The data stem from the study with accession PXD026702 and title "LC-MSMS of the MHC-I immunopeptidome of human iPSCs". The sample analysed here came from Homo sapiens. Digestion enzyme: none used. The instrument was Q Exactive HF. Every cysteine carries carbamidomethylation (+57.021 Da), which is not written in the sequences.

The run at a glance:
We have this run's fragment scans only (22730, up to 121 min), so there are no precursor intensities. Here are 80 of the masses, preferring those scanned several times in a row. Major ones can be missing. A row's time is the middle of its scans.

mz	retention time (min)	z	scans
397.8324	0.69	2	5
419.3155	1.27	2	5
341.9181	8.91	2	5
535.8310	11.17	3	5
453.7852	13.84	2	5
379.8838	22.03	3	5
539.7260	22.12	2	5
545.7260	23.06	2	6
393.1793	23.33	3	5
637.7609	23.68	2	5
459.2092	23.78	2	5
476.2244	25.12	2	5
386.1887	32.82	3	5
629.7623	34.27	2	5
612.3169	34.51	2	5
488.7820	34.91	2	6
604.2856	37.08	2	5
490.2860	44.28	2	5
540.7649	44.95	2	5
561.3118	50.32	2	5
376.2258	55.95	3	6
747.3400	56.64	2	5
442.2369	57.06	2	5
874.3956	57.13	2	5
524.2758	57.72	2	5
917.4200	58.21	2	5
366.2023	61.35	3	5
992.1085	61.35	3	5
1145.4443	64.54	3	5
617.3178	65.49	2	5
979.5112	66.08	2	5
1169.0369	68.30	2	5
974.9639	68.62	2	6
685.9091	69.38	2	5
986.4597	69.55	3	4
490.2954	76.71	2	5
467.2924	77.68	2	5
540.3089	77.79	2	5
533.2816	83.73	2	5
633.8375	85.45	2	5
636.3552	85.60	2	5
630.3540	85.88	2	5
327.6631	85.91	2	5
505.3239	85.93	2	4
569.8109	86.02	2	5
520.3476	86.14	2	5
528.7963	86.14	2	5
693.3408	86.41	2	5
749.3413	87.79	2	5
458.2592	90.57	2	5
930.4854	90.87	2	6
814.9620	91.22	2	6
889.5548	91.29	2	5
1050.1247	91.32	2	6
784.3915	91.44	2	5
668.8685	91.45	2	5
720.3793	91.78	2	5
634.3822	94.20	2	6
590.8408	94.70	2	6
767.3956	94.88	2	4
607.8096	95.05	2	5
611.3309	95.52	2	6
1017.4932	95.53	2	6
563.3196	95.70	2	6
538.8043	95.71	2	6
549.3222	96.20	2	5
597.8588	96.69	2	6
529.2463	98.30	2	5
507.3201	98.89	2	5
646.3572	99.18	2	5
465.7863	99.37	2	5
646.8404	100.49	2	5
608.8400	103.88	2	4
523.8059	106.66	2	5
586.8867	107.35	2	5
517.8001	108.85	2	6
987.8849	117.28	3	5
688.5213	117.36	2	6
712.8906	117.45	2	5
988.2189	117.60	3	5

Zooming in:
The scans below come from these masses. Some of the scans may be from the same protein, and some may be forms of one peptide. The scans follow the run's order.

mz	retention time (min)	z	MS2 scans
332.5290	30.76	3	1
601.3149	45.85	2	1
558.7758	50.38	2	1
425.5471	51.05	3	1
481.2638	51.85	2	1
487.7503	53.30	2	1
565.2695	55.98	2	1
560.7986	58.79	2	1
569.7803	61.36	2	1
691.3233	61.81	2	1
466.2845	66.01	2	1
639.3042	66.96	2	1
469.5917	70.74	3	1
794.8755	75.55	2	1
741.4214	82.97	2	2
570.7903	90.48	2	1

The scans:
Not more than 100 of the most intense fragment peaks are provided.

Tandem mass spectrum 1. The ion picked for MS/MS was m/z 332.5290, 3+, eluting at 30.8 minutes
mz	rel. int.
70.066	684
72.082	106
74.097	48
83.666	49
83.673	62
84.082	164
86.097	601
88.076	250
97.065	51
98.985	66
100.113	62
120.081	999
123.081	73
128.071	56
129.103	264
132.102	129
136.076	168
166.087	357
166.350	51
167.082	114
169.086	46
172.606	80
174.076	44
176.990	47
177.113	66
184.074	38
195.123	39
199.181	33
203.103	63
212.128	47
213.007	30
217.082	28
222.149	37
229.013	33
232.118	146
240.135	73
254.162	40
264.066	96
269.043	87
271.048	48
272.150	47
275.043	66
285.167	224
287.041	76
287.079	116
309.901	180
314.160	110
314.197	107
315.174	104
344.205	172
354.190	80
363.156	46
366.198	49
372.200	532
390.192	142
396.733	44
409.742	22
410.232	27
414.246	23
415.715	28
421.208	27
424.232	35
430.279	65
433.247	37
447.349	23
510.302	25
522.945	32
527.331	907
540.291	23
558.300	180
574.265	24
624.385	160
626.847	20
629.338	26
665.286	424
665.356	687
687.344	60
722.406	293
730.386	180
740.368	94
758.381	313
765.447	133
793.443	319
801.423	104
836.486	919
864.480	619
Assigned peaks:
* 132.102 = y1 +L
* 430.279 = y4 +RAA
* 527.331 = y5 +P
* 624.385 = y6 +P
* 285.167 = b2 +RQ
* 372.200 = b3 +S
* 722.406 = b6 +PPR
* 793.443 = b7 +A
* 864.480 = b8 +A
* 510.302 = y5-NH3
* 354.190 = b3-H2O
* 424.232 = b8-NH3²⁺
* 344.205 = a3
* 765.447 = a7
* 836.486 = a8
* 70.066 = immonium P
* 86.097 = immonium L/I
Top candidate: RQSPPRAAL
How sure: 0.99

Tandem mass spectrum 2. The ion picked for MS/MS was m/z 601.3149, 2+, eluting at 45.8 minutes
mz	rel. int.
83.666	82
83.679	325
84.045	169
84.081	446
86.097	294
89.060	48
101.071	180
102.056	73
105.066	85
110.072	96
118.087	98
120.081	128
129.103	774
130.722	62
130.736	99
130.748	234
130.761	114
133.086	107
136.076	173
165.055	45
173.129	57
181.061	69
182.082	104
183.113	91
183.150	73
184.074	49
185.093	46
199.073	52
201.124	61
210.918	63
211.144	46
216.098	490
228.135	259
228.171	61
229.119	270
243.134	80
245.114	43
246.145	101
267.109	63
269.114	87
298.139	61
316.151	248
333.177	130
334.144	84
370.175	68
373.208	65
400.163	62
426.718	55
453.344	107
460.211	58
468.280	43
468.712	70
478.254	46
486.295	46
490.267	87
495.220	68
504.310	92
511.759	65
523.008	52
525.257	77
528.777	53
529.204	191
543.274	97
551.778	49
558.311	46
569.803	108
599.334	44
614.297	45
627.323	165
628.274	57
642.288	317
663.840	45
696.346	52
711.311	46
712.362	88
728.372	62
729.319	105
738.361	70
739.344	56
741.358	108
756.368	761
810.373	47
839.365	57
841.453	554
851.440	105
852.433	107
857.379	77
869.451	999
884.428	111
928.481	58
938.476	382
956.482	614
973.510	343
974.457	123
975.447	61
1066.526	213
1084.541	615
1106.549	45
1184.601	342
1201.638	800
Assigned peaks:
* 118.087 = y1 +V
* 246.145 = y2 +Q
* 333.177 = y3 +S
* 712.362 = y6 +HEI
* 974.457 = y8 +FD
* 228.171 = b2 +KV
* 490.267 = b4 +FD
* 627.323 = b5 +H
* 756.368 = b6 +E
* 869.451 = b7 +I
* 956.482 = b8 +S
* 1084.541 = b9 +Q
* 228.135 = y2-H2O
* 229.119 = y2-NH3
* 316.151 = y3-NH3
* 211.144 = b2-NH3
* 738.361 = b6-H2O
* 739.344 = b6-NH3
* 370.175 = b6-NH3²⁺
* 851.440 = b7-H2O
* 852.433 = b7-NH3
* 426.718 = b7-NH3²⁺
* 938.476 = b8-H2O
* 1066.526 = b9-H2O
* 599.334 = a5
* 728.372 = a6
* 841.453 = a7
* 400.163 = int FDH
* 495.220 = int DHEI
* 529.204 = int FDHE
* 84.045 = immonium E-H2O
* 84.081 = immonium K-NH3
* 86.097 = immonium L/I
* 101.071 = immonium Q
* 102.056 = immonium E
* 110.072 = immonium H
* 120.081 = immonium F
Top candidate: KVFDHEISQV
How sure: 0.99

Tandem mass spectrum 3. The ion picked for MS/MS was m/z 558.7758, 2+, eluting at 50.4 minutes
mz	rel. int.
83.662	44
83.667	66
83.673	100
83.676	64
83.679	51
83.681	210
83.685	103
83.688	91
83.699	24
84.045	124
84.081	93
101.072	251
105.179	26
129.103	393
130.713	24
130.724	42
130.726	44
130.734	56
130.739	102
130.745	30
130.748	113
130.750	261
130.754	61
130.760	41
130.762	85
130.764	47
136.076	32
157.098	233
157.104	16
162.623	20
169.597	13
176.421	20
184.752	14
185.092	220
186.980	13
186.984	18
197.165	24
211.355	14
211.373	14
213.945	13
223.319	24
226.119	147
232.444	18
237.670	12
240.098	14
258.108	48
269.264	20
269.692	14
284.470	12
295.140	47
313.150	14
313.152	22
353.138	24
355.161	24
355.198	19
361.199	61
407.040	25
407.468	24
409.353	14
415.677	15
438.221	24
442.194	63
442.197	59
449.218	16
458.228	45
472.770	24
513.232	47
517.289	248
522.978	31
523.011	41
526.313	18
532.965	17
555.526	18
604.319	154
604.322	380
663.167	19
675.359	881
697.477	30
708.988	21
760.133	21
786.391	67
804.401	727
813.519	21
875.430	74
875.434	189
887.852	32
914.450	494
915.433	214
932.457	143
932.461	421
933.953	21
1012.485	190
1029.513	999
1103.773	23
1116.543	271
Assigned peaks:
* 361.199 = y2 +RW
* 517.289 = y4 +GV
* 604.319 = y5 +S
* 675.359 = y6 +A
* 804.401 = y7 +E
* 932.457 = y8 +Q
* 1029.513 = y9 +P
* 185.092 = b2 +SP
* 313.150 = b3 +Q
* 442.194 = b4 +E
* 513.232 = b5 +A
* 786.391 = y7-H2O
* 914.450 = y8-H2O
* 915.433 = y8-NH3
* 1012.485 = y9-NH3
* 295.140 = b3-H2O
* 157.098 = a2
* 1116.543 = precursor
* 226.119 = int PQ
* 240.098 = int QE-H2O
* 258.108 = int QE
* 355.161 = int PQE
* 84.045 = immonium E-H2O
* 101.072 = immonium Q
Top candidate: SPQEASGVRW
How sure: 0.99

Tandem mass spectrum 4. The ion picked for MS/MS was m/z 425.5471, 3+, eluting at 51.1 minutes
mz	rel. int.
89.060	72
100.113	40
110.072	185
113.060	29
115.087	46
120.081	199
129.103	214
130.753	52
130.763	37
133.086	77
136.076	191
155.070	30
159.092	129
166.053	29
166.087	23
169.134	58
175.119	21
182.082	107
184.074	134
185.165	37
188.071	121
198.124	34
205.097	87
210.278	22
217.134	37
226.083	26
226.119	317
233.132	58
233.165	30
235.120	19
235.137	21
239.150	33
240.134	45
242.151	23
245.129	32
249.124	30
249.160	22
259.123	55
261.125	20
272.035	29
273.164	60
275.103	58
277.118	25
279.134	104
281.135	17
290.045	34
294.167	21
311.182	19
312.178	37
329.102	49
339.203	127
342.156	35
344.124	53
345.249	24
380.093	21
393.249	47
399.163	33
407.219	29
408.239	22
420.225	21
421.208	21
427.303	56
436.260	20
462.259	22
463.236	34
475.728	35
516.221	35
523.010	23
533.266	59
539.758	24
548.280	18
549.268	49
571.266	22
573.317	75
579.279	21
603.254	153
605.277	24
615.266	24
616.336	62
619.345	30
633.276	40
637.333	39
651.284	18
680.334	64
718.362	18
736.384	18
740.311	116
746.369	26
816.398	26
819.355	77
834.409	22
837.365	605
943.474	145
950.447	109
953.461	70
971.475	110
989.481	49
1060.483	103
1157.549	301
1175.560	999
Assigned peaks:
* 205.097 = y1 +W
* 342.156 = y2 +H
* 516.221 = y4 +SS
* 603.254 = y5 +S
* 740.311 = y6 +H
* 837.365 = y7 +P
* 950.447 = y8 +L
* 475.728 = y8²⁺
* 539.758 = y9²⁺ +Q
* 1175.560 = y10 +P
* 819.355 = y7-H2O
* 1157.549 = y10-H2O
* 579.279 = y10-H2O²⁺
* 169.134 = a2
* 198.124 = int PQ-CO
* 226.119 = int PQ
* 235.120 = int PH
* 242.151 = int QL
* 339.203 = int PQL
* 399.163 = int HSSS
* 573.317 = int PQLPH
* 633.276 = int PHSSSH
* 110.072 = immonium H
* 159.092 = immonium W
Top candidate: VPQLPHSSSHW
How sure: 0.99

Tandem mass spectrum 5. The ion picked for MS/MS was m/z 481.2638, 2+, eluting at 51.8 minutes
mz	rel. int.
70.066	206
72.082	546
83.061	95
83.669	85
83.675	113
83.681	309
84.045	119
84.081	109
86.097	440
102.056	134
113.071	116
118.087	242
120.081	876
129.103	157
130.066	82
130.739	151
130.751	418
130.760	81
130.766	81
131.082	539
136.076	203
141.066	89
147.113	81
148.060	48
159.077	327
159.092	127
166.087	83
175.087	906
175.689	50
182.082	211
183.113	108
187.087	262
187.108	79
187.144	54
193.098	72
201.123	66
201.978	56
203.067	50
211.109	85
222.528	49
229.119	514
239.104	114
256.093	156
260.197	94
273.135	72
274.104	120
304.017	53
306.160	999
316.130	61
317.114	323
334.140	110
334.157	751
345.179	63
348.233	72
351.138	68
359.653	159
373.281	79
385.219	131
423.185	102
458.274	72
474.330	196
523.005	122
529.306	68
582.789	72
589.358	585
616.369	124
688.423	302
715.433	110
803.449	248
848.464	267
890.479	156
Assigned peaks:
* 147.113 = y1 +K
* 260.197 = y2 +L
* 373.281 = y3 +L
* 474.330 = y4 +T
* 589.358 = y5 +D
* 688.423 = y6 +V
* 803.449 = y7 +D
* 890.479 = y8 +S
* 159.077 = b2 +AS
* 274.104 = b3 +D
* 129.103 = y1-H2O
* 141.066 = b2-H2O
* 256.093 = b3-H2O
* 131.082 = a2
* 72.082 = immonium V
* 84.081 = immonium K-NH3
* 86.097 = immonium L/I
Top candidate: ASDVDTLLK
How sure: 0.99

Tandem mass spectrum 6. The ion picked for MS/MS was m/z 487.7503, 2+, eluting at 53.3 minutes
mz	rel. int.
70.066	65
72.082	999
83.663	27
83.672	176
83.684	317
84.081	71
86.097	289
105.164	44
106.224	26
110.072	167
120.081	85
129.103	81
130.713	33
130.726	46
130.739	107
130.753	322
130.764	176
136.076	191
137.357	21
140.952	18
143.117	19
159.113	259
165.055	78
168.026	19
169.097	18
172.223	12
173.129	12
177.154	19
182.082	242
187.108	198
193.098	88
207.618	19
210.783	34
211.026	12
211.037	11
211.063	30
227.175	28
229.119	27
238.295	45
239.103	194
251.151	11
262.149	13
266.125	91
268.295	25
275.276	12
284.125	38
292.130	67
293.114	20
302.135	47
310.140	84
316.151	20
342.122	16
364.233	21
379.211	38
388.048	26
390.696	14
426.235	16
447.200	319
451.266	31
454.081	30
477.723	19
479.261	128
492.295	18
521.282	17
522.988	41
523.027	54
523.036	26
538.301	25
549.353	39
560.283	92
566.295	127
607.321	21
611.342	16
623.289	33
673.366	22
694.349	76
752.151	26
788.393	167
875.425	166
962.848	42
Assigned peaks:
* 182.082 = y1 +Y
* 310.140 = y2 +Q
* 447.200 = y3 +H
* 560.283 = y4 +L
* 673.366 = y5 +L
* 788.393 = y6 +D
* 875.425 = y7 +S
* 187.108 = b2 +VS
* 302.135 = b3 +D
* 292.130 = y2-H2O
* 293.114 = y2-NH3
* 169.097 = b2-H2O
* 284.125 = b3-H2O
* 159.113 = a2
* 227.175 = int LL
* 229.119 = int DL
* 251.151 = int LH
* 266.125 = int HQ
* 316.151 = int SDL
* 364.233 = int LLH
* 379.211 = int LHQ
* 479.261 = int DLLH
* 492.295 = int LLHQ
* 72.082 = immonium V
* 86.097 = immonium L/I
* 110.072 = immonium H
* 136.076 = immonium Y
Top candidate: VSDLLHQY
How sure: 0.99

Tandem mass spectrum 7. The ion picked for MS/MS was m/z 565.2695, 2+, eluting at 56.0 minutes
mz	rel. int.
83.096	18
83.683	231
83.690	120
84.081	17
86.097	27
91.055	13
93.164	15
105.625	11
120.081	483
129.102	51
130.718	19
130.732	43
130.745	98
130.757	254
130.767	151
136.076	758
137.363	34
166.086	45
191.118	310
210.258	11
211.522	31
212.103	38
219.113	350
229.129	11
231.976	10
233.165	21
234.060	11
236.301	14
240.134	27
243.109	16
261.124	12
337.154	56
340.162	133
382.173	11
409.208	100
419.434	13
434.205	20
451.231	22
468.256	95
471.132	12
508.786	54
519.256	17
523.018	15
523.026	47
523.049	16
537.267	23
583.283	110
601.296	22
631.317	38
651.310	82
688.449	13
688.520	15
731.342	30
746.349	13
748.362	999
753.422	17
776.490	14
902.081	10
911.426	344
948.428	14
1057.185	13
Assigned peaks:
* 166.086 = y1 +F
* 409.208 = y3 +KD
* 537.267 = y4 +Q
* 651.310 = y5 +N
* 748.362 = y6 +P
* 911.426 = y7 +Y
* 219.113 = b2 +FA
* 382.173 = b3 +Y
* 519.256 = y4-H2O
* 731.342 = y6-NH3
* 191.118 = a2
* 212.103 = int PN
* 243.109 = int NQ
* 261.124 = int YP
* 340.162 = int PNQ
* 468.256 = int PNQK
* 583.283 = int PNQKD
* 84.081 = immonium K-NH3
* 120.081 = immonium F
* 136.076 = immonium Y
Top candidate: FAYPNQKDF
How sure: 0.99

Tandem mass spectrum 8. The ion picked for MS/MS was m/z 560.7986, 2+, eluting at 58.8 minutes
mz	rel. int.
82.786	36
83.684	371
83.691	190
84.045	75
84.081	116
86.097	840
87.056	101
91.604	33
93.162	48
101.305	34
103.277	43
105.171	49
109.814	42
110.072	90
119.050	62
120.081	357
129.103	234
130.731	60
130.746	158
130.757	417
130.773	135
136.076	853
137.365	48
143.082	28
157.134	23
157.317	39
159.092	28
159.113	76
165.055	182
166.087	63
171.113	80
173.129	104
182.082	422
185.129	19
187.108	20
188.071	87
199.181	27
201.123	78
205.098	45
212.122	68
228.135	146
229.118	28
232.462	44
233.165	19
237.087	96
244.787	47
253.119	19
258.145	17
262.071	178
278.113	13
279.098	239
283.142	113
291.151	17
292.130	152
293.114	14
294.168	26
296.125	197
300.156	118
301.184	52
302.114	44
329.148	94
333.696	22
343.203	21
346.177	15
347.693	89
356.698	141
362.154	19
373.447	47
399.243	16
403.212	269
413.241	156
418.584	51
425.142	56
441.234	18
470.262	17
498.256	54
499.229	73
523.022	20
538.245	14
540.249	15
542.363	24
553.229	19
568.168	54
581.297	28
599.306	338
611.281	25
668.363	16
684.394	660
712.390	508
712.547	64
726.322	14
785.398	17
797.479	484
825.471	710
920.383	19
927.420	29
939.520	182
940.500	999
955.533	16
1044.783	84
Assigned peaks:
* 182.082 = y1 +Y
* 296.125 = y2 +N
* 294.168 = b2 +RH
* 441.234 = b3 +F
* 498.256 = b4 +G
* 599.306 = b5 +T
* 300.156 = b5²⁺
* 712.390 = b6 +I
* 356.698 = b6²⁺
* 825.471 = b7 +L
* 413.241 = b7²⁺
* 939.520 = b8 +N
* 470.262 = b8²⁺
* 278.113 = y2-H2O
* 279.098 = y2-NH3
* 581.297 = b5-H2O
* 291.151 = b5-H2O²⁺
* 347.693 = b6-H2O²⁺
* 684.394 = a6
* 797.479 = a7
* 205.098 = int FG
* 228.135 = int LN
* 86.097 = immonium L/I
* 87.056 = immonium N
* 110.072 = immonium H
* 120.081 = immonium F
* 136.076 = immonium Y
Top candidate: RHFGTILNY
How sure: 0.99

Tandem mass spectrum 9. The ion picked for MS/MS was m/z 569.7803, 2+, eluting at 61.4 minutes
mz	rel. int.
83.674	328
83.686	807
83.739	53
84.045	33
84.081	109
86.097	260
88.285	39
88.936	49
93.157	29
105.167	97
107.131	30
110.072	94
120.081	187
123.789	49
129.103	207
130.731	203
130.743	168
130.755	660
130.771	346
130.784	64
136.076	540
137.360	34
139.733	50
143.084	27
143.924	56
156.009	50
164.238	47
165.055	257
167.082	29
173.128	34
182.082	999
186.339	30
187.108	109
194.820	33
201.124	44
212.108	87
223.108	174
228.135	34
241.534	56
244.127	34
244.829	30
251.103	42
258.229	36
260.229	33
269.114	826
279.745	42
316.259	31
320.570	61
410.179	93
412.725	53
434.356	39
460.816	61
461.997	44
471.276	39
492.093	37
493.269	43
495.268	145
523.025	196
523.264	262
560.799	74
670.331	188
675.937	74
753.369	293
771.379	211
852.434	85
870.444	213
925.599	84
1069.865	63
Assigned peaks:
* 182.082 = y1 +Y
* 269.114 = y2 +S
* 410.179 = b4
* 523.264 = b5 +I
* 670.331 = b6 +F
* 771.379 = b7 +T
* 870.444 = b8 +V
* 251.103 = y2-H2O
* 753.369 = b7-H2O
* 852.434 = b8-H2O
* 495.268 = a5
* 173.128 = int TV-CO
* 187.108 = int VS
* 201.124 = int TV
* 84.045 = immonium Q-NH3
* 86.097 = immonium L/I
* 110.072 = immonium H
* 120.081 = immonium F
* 136.076 = immonium Y
Top candidate: GSQHIFTVSY
How sure: 0.99

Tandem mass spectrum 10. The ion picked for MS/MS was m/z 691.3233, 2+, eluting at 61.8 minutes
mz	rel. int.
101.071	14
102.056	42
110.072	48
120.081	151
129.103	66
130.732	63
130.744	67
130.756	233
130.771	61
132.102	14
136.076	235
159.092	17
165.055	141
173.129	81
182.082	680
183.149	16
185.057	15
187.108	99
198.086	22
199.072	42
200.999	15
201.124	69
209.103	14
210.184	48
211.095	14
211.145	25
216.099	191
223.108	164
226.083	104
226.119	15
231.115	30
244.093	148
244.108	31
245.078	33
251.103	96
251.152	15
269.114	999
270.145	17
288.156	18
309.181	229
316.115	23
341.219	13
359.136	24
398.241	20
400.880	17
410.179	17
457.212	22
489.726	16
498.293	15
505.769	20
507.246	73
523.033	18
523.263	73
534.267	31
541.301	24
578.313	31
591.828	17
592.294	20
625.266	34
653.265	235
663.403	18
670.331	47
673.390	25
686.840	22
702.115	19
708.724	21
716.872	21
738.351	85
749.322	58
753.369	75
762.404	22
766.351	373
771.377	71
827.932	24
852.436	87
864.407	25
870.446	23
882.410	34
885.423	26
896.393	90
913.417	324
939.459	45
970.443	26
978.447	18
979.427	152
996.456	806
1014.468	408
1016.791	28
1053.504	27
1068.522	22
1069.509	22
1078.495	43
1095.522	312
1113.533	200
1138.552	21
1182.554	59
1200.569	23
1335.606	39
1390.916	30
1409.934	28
Relative to scan 9, this peptide measures about 243.09 Da heavier. The peaks in common include scan 9's y1 and y2. Shifted by that mass: that scan's b4 to 653.265 (b6 here), b5 to 766.351 (b7 here), b6 to 913.417 (b8 here), b7 to 1014.468 (b9 here), b8 to 1113.533 (b10 here).
Assigned peaks:
* 182.082 = y1 +Y
* 269.114 = y2 +S
* 1138.552 = y10
* 244.093 = b2 +NE
* 653.265 = b6
* 766.351 = b7 +I
* 913.417 = b8 +F
* 457.212 = b8²⁺
* 1014.468 = b9 +T
* 1113.533 = b10 +V
* 1200.569 = b11 +S
* 251.103 = y2-H2O
* 226.083 = b2-H2O
* 749.322 = b7-NH3
* 896.393 = b8-NH3
* 996.456 = b9-H2O
* 1095.522 = b10-H2O
* 1182.554 = b11-H2O
* 216.099 = a2
* 625.266 = a6
* 738.351 = a7
* 885.423 = a8
* 173.129 = int TV-CO
* 187.108 = int VS
* 201.124 = int TV
* 251.152 = int HI
* 270.145 = int TVS-H2O
* 288.156 = int TVS
* 410.179 = int GSQH
* 101.071 = immonium Q
* 102.056 = immonium E
* 110.072 = immonium H
* 120.081 = immonium F
* 136.076 = immonium Y
Top candidate: NEGSQHIFTVSY
How sure: 0.98

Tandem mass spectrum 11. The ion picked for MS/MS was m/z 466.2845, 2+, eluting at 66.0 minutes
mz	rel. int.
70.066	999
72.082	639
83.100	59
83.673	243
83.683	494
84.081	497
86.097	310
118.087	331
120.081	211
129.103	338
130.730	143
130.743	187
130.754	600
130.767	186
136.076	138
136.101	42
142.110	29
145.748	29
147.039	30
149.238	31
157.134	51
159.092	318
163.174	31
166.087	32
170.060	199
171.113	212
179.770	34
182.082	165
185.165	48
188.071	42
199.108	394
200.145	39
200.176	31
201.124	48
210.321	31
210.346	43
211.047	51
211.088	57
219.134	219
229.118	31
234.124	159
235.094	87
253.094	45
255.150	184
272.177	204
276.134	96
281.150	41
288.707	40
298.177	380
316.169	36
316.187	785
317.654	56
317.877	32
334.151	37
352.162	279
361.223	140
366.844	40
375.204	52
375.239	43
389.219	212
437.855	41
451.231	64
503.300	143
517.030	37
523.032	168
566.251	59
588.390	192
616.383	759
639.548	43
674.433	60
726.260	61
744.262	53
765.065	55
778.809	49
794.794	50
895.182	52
Assigned peaks:
* 118.087 = y1 +V
* 219.134 = y2 +T
* 316.187 = y3 +P
* 375.239 = b3 +KVF
* 503.300 = b5 +AG
* 616.383 = b6 +I
* 201.124 = y2-H2O
* 298.177 = y3-H2O
* 200.176 = a2
* 588.390 = a6
* 276.134 = int FAG
* 375.204 = int VFAG
* 389.219 = int FAGI
* 70.066 = immonium P
* 72.082 = immonium V
* 84.081 = immonium K-NH3
* 86.097 = immonium L/I
* 120.081 = immonium F
Top candidate: KVFAGIPTV
How sure: 0.99

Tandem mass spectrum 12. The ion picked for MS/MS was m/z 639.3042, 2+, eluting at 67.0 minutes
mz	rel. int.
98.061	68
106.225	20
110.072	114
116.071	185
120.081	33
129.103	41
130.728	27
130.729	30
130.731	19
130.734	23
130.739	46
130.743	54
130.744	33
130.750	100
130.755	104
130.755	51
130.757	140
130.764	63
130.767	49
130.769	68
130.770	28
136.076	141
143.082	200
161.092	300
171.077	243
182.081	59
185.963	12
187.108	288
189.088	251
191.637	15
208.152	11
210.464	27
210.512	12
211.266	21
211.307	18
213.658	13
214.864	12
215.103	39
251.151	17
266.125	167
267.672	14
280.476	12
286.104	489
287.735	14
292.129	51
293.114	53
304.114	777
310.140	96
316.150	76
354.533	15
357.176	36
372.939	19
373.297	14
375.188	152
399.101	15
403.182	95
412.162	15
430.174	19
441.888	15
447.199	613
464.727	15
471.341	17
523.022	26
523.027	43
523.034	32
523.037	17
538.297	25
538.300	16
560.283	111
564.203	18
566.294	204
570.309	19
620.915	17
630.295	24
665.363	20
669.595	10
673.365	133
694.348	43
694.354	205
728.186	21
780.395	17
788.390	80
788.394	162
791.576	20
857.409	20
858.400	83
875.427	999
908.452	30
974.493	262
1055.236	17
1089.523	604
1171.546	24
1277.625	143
Relative to scan 6, the neutral mass is about 303.11 Da heavier. Shared peaks include that scan's y1, y2, y3, y4, y5, y6 and y7.
Assigned peaks:
* 182.081 = y1 +Y
* 310.140 = y2 +Q
* 447.199 = y3 +H
* 560.283 = y4 +L
* 673.365 = y5 +L
* 788.394 = y6 +D
* 875.427 = y7 +S
* 974.493 = y8 +V
* 1089.523 = y9 +D
* 189.088 = b2 +ST
* 304.114 = b3 +D
* 403.182 = b4 +V
* 292.129 = y2-H2O
* 293.114 = y2-NH3
* 430.174 = y3-NH3
* 857.409 = y7-H2O
* 858.400 = y7-NH3
* 171.077 = b2-H2O
* 286.104 = b3-H2O
* 161.092 = a2
* 375.188 = a4
* 630.295 = precursor-H2O²⁺
* 187.108 = int VS
* 215.103 = int DV
* 251.151 = int LH
* 266.125 = int HQ
* 316.150 = int TDV
* 110.072 = immonium H
* 136.076 = immonium Y
Top candidate: STDVSDLLHQY
How sure: 0.99

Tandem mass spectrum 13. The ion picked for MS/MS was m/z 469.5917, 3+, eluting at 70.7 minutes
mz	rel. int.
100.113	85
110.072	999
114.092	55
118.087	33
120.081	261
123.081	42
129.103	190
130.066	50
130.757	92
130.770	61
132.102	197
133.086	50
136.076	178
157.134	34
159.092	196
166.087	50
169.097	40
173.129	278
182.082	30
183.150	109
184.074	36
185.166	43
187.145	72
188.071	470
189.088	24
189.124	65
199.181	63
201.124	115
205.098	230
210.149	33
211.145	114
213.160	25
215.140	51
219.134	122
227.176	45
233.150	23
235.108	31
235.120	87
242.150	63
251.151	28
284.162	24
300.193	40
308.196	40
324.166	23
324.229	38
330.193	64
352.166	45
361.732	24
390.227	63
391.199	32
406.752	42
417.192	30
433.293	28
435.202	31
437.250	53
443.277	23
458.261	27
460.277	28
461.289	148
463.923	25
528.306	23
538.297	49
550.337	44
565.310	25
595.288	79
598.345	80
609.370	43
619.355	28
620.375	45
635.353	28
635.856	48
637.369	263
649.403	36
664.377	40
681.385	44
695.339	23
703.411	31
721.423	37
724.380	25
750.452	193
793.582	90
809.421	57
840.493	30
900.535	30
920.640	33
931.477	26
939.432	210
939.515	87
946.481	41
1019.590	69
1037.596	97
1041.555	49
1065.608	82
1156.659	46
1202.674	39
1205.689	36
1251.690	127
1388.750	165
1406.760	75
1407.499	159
Assigned peaks:
* 205.098 = y1 +W
* 352.166 = y2 +F
* 595.288 = y4 +KD
* 809.421 = y6 +TI
* 946.481 = y7 +H
* 635.353 = y10²⁺ +PLL
* 235.120 = b2 +HP
* 461.289 = b4 +LL
* 598.345 = b5 +H
* 528.306 = b9²⁺
* 1202.674 = b10 +F
* 1041.555 = y8-H2O
* 1251.690 = y10-H2O
* 330.193 = b3-H2O
* 443.277 = b4-H2O
* 681.385 = b6-H2O
* 1037.596 = b9-H2O
* 433.293 = a4
* 1406.760 = precursor
* 324.229 = int PLL
* 391.199 = int KDF
* 458.261 = int TIKD
* 110.072 = immonium H
* 120.081 = immonium F
* 159.092 = immonium W
Top candidate: HPLLHTIKDFW
How sure: 0.99

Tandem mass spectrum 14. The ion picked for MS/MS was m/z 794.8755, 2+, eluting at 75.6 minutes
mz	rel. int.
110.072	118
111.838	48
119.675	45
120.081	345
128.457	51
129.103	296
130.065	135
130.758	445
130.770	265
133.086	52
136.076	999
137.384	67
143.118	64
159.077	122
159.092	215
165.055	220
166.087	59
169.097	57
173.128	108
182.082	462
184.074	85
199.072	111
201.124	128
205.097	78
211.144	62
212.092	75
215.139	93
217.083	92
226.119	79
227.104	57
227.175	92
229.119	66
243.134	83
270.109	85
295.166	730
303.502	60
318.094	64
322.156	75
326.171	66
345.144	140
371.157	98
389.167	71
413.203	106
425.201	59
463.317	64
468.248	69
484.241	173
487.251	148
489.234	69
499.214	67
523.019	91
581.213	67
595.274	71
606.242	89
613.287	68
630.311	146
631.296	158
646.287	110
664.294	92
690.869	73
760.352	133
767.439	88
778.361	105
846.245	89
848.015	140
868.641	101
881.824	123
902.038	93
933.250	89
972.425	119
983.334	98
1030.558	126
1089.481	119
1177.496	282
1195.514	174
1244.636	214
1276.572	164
Assigned peaks:
* 182.082 = y1 +Y
* 295.166 = y2 +L
* 159.077 = b2 +AS
* 389.167 = b4 +ET
* 631.296 = b6 +LE
* 778.361 = b7 +F
* 1195.514 = b12
* 270.109 = b3-H2O
* 371.157 = b4-H2O
* 484.241 = b5-H2O
* 613.287 = b6-H2O
* 760.352 = b7-H2O
* 1177.496 = b12-H2O
* 1276.572 = b13-H2O
* 120.081 = immonium F
* 136.076 = immonium Y
Top candidate: ASETLEFGSESGVLY
How sure: 0.99

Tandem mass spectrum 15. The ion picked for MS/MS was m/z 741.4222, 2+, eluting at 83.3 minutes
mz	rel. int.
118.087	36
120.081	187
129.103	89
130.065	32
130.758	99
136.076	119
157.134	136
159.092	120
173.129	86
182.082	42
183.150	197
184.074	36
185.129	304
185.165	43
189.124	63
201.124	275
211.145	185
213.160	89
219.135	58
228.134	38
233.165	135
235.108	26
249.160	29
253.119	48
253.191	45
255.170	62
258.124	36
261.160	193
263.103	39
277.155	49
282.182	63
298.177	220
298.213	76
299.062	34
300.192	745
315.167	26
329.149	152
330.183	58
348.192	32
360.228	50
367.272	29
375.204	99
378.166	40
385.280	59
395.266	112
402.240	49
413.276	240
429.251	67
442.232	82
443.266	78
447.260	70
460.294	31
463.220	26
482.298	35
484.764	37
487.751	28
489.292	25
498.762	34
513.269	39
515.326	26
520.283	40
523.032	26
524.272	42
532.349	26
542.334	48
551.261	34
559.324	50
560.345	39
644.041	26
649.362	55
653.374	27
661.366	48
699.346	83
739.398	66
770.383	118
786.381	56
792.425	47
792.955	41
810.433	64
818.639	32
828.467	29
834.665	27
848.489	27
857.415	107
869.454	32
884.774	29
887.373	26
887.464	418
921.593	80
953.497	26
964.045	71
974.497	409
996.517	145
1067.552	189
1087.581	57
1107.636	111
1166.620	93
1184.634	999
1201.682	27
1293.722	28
Assigned peaks:
* 118.087 = y1 +V
* 189.124 = y2 +A
* 375.204 = y3 +W
* 661.366 = y6 +SKA
* 887.464 = y8 +PE
* 974.497 = y9 +S
* 487.751 = y9²⁺
* 1087.581 = y10 +L
* 1184.634 = y11 +P
* 649.362 = y12²⁺ +L
* 185.129 = b2 +AL
* 298.213 = b3 +L
* 395.266 = b4 +P
* 1107.636 = b11
* 1293.722 = b12 +W
* 869.454 = y8-H2O
* 1166.620 = y11-H2O
* 157.134 = a2
* 367.272 = a4
* 298.177 = int PLS
* 442.232 = int PESK
* 513.269 = int PESKA
* 524.272 = int PLSPE
* 699.346 = int PESKAW
* 159.092 = immonium W
Top candidate: ALLPLSPESKAWAV
How sure: 0.99

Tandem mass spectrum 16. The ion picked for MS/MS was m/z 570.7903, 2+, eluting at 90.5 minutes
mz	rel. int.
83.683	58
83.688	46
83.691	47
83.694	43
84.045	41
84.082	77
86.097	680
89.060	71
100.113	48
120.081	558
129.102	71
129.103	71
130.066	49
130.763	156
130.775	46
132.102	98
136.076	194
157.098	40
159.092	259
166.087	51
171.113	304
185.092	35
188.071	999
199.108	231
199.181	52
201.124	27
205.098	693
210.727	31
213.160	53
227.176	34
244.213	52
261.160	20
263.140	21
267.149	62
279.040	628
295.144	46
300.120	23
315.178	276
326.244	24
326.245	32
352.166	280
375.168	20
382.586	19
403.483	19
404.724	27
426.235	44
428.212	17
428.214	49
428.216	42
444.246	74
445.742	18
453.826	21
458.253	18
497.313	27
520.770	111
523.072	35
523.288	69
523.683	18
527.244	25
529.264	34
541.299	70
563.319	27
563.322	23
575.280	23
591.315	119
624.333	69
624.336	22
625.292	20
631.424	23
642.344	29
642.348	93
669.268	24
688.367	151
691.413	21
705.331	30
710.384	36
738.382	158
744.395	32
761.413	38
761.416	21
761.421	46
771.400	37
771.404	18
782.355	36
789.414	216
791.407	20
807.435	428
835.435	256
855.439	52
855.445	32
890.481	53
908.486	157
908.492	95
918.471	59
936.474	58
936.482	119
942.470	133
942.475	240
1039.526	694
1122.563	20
Assigned peaks:
* 205.098 = y1 +W
* 352.166 = y2 +F
* 855.439 = y6
* 942.470 = y7 +S
* 1039.526 = y8 +P
* 199.108 = b2 +TP
* 529.264 = b5 +SDK
* 642.344 = b6 +L
* 789.414 = b7 +F
* 936.482 = b8 +F
* 624.336 = b6-H2O
* 771.404 = b7-H2O
* 918.471 = b8-H2O
* 171.113 = a2
* 761.421 = a7
* 908.486 = a8
* 300.120 = int PSD
* 428.214 = int PSDK
* 444.246 = int SDKL
* 541.299 = int PSDKL
* 688.367 = int PSDKLF
* 84.082 = immonium K-NH3
* 86.097 = immonium L/I
* 120.081 = immonium F
* 159.092 = immonium W
Top candidate: TPSDKLFFW
How sure: 0.99

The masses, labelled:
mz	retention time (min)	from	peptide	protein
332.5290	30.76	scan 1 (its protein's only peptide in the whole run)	RQSPPRAAL	KIAA0319L (rests on one peptide)
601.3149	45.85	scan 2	KVFDHEISQV	PTPRZ1
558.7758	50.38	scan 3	SPQEASGVRW	DPPA4
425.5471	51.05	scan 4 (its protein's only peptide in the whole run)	VPQLPHSSSHW	PMEL (rests on one peptide)
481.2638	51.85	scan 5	ASDVDTLLK	PTPRZ1
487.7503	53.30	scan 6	VSDLLHQY	PSMB8
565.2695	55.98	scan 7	FAYPNQKDF	DPPA4
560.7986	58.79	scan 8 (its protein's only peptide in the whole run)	RHFGTILNY	KCTD13 (rests on one peptide)
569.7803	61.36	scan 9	GSQHIFTVSY	PTPRZ1
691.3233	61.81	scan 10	NEGSQHIFTVSY	PTPRZ1
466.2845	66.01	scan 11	KVFAGIPTV	PTPRZ1
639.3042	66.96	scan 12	STDVSDLLHQY	PSMB8
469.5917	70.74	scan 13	HPLLHTIKDFW	PTPRZ1
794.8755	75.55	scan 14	ASETLEFGSESGVLY	PTPRZ1
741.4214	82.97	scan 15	ALLPLSPESKAWAV	PTPRZ1
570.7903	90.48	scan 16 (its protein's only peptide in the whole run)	TPSDKLFFW	ACO1 (rests on one peptide)

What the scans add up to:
- Scans 2, 5, 9, 10, 11, 13, 14 and 15: 8 peptides of Receptor-type tyrosine-protein phosphatase zeta (PTPRZ1, P23471). These scans cover residues 886-900, 933-944, 1109-1118, 1188-1196, 1347-1355, 1529-1542 and 2097-2107 of its 2315 residues.
- Scans 3 and 7: 2 peptides of Developmental pluripotency-associated protein 4 (DPPA4, Q7L190). These scans cover residues 124-132 and 221-230 of its 304 residues.
- Scans 6 and 12: 2 peptides of Proteasome subunit beta type-8 (PSMB8, P28062). These scans cover residues 261-271 of its 276 residues.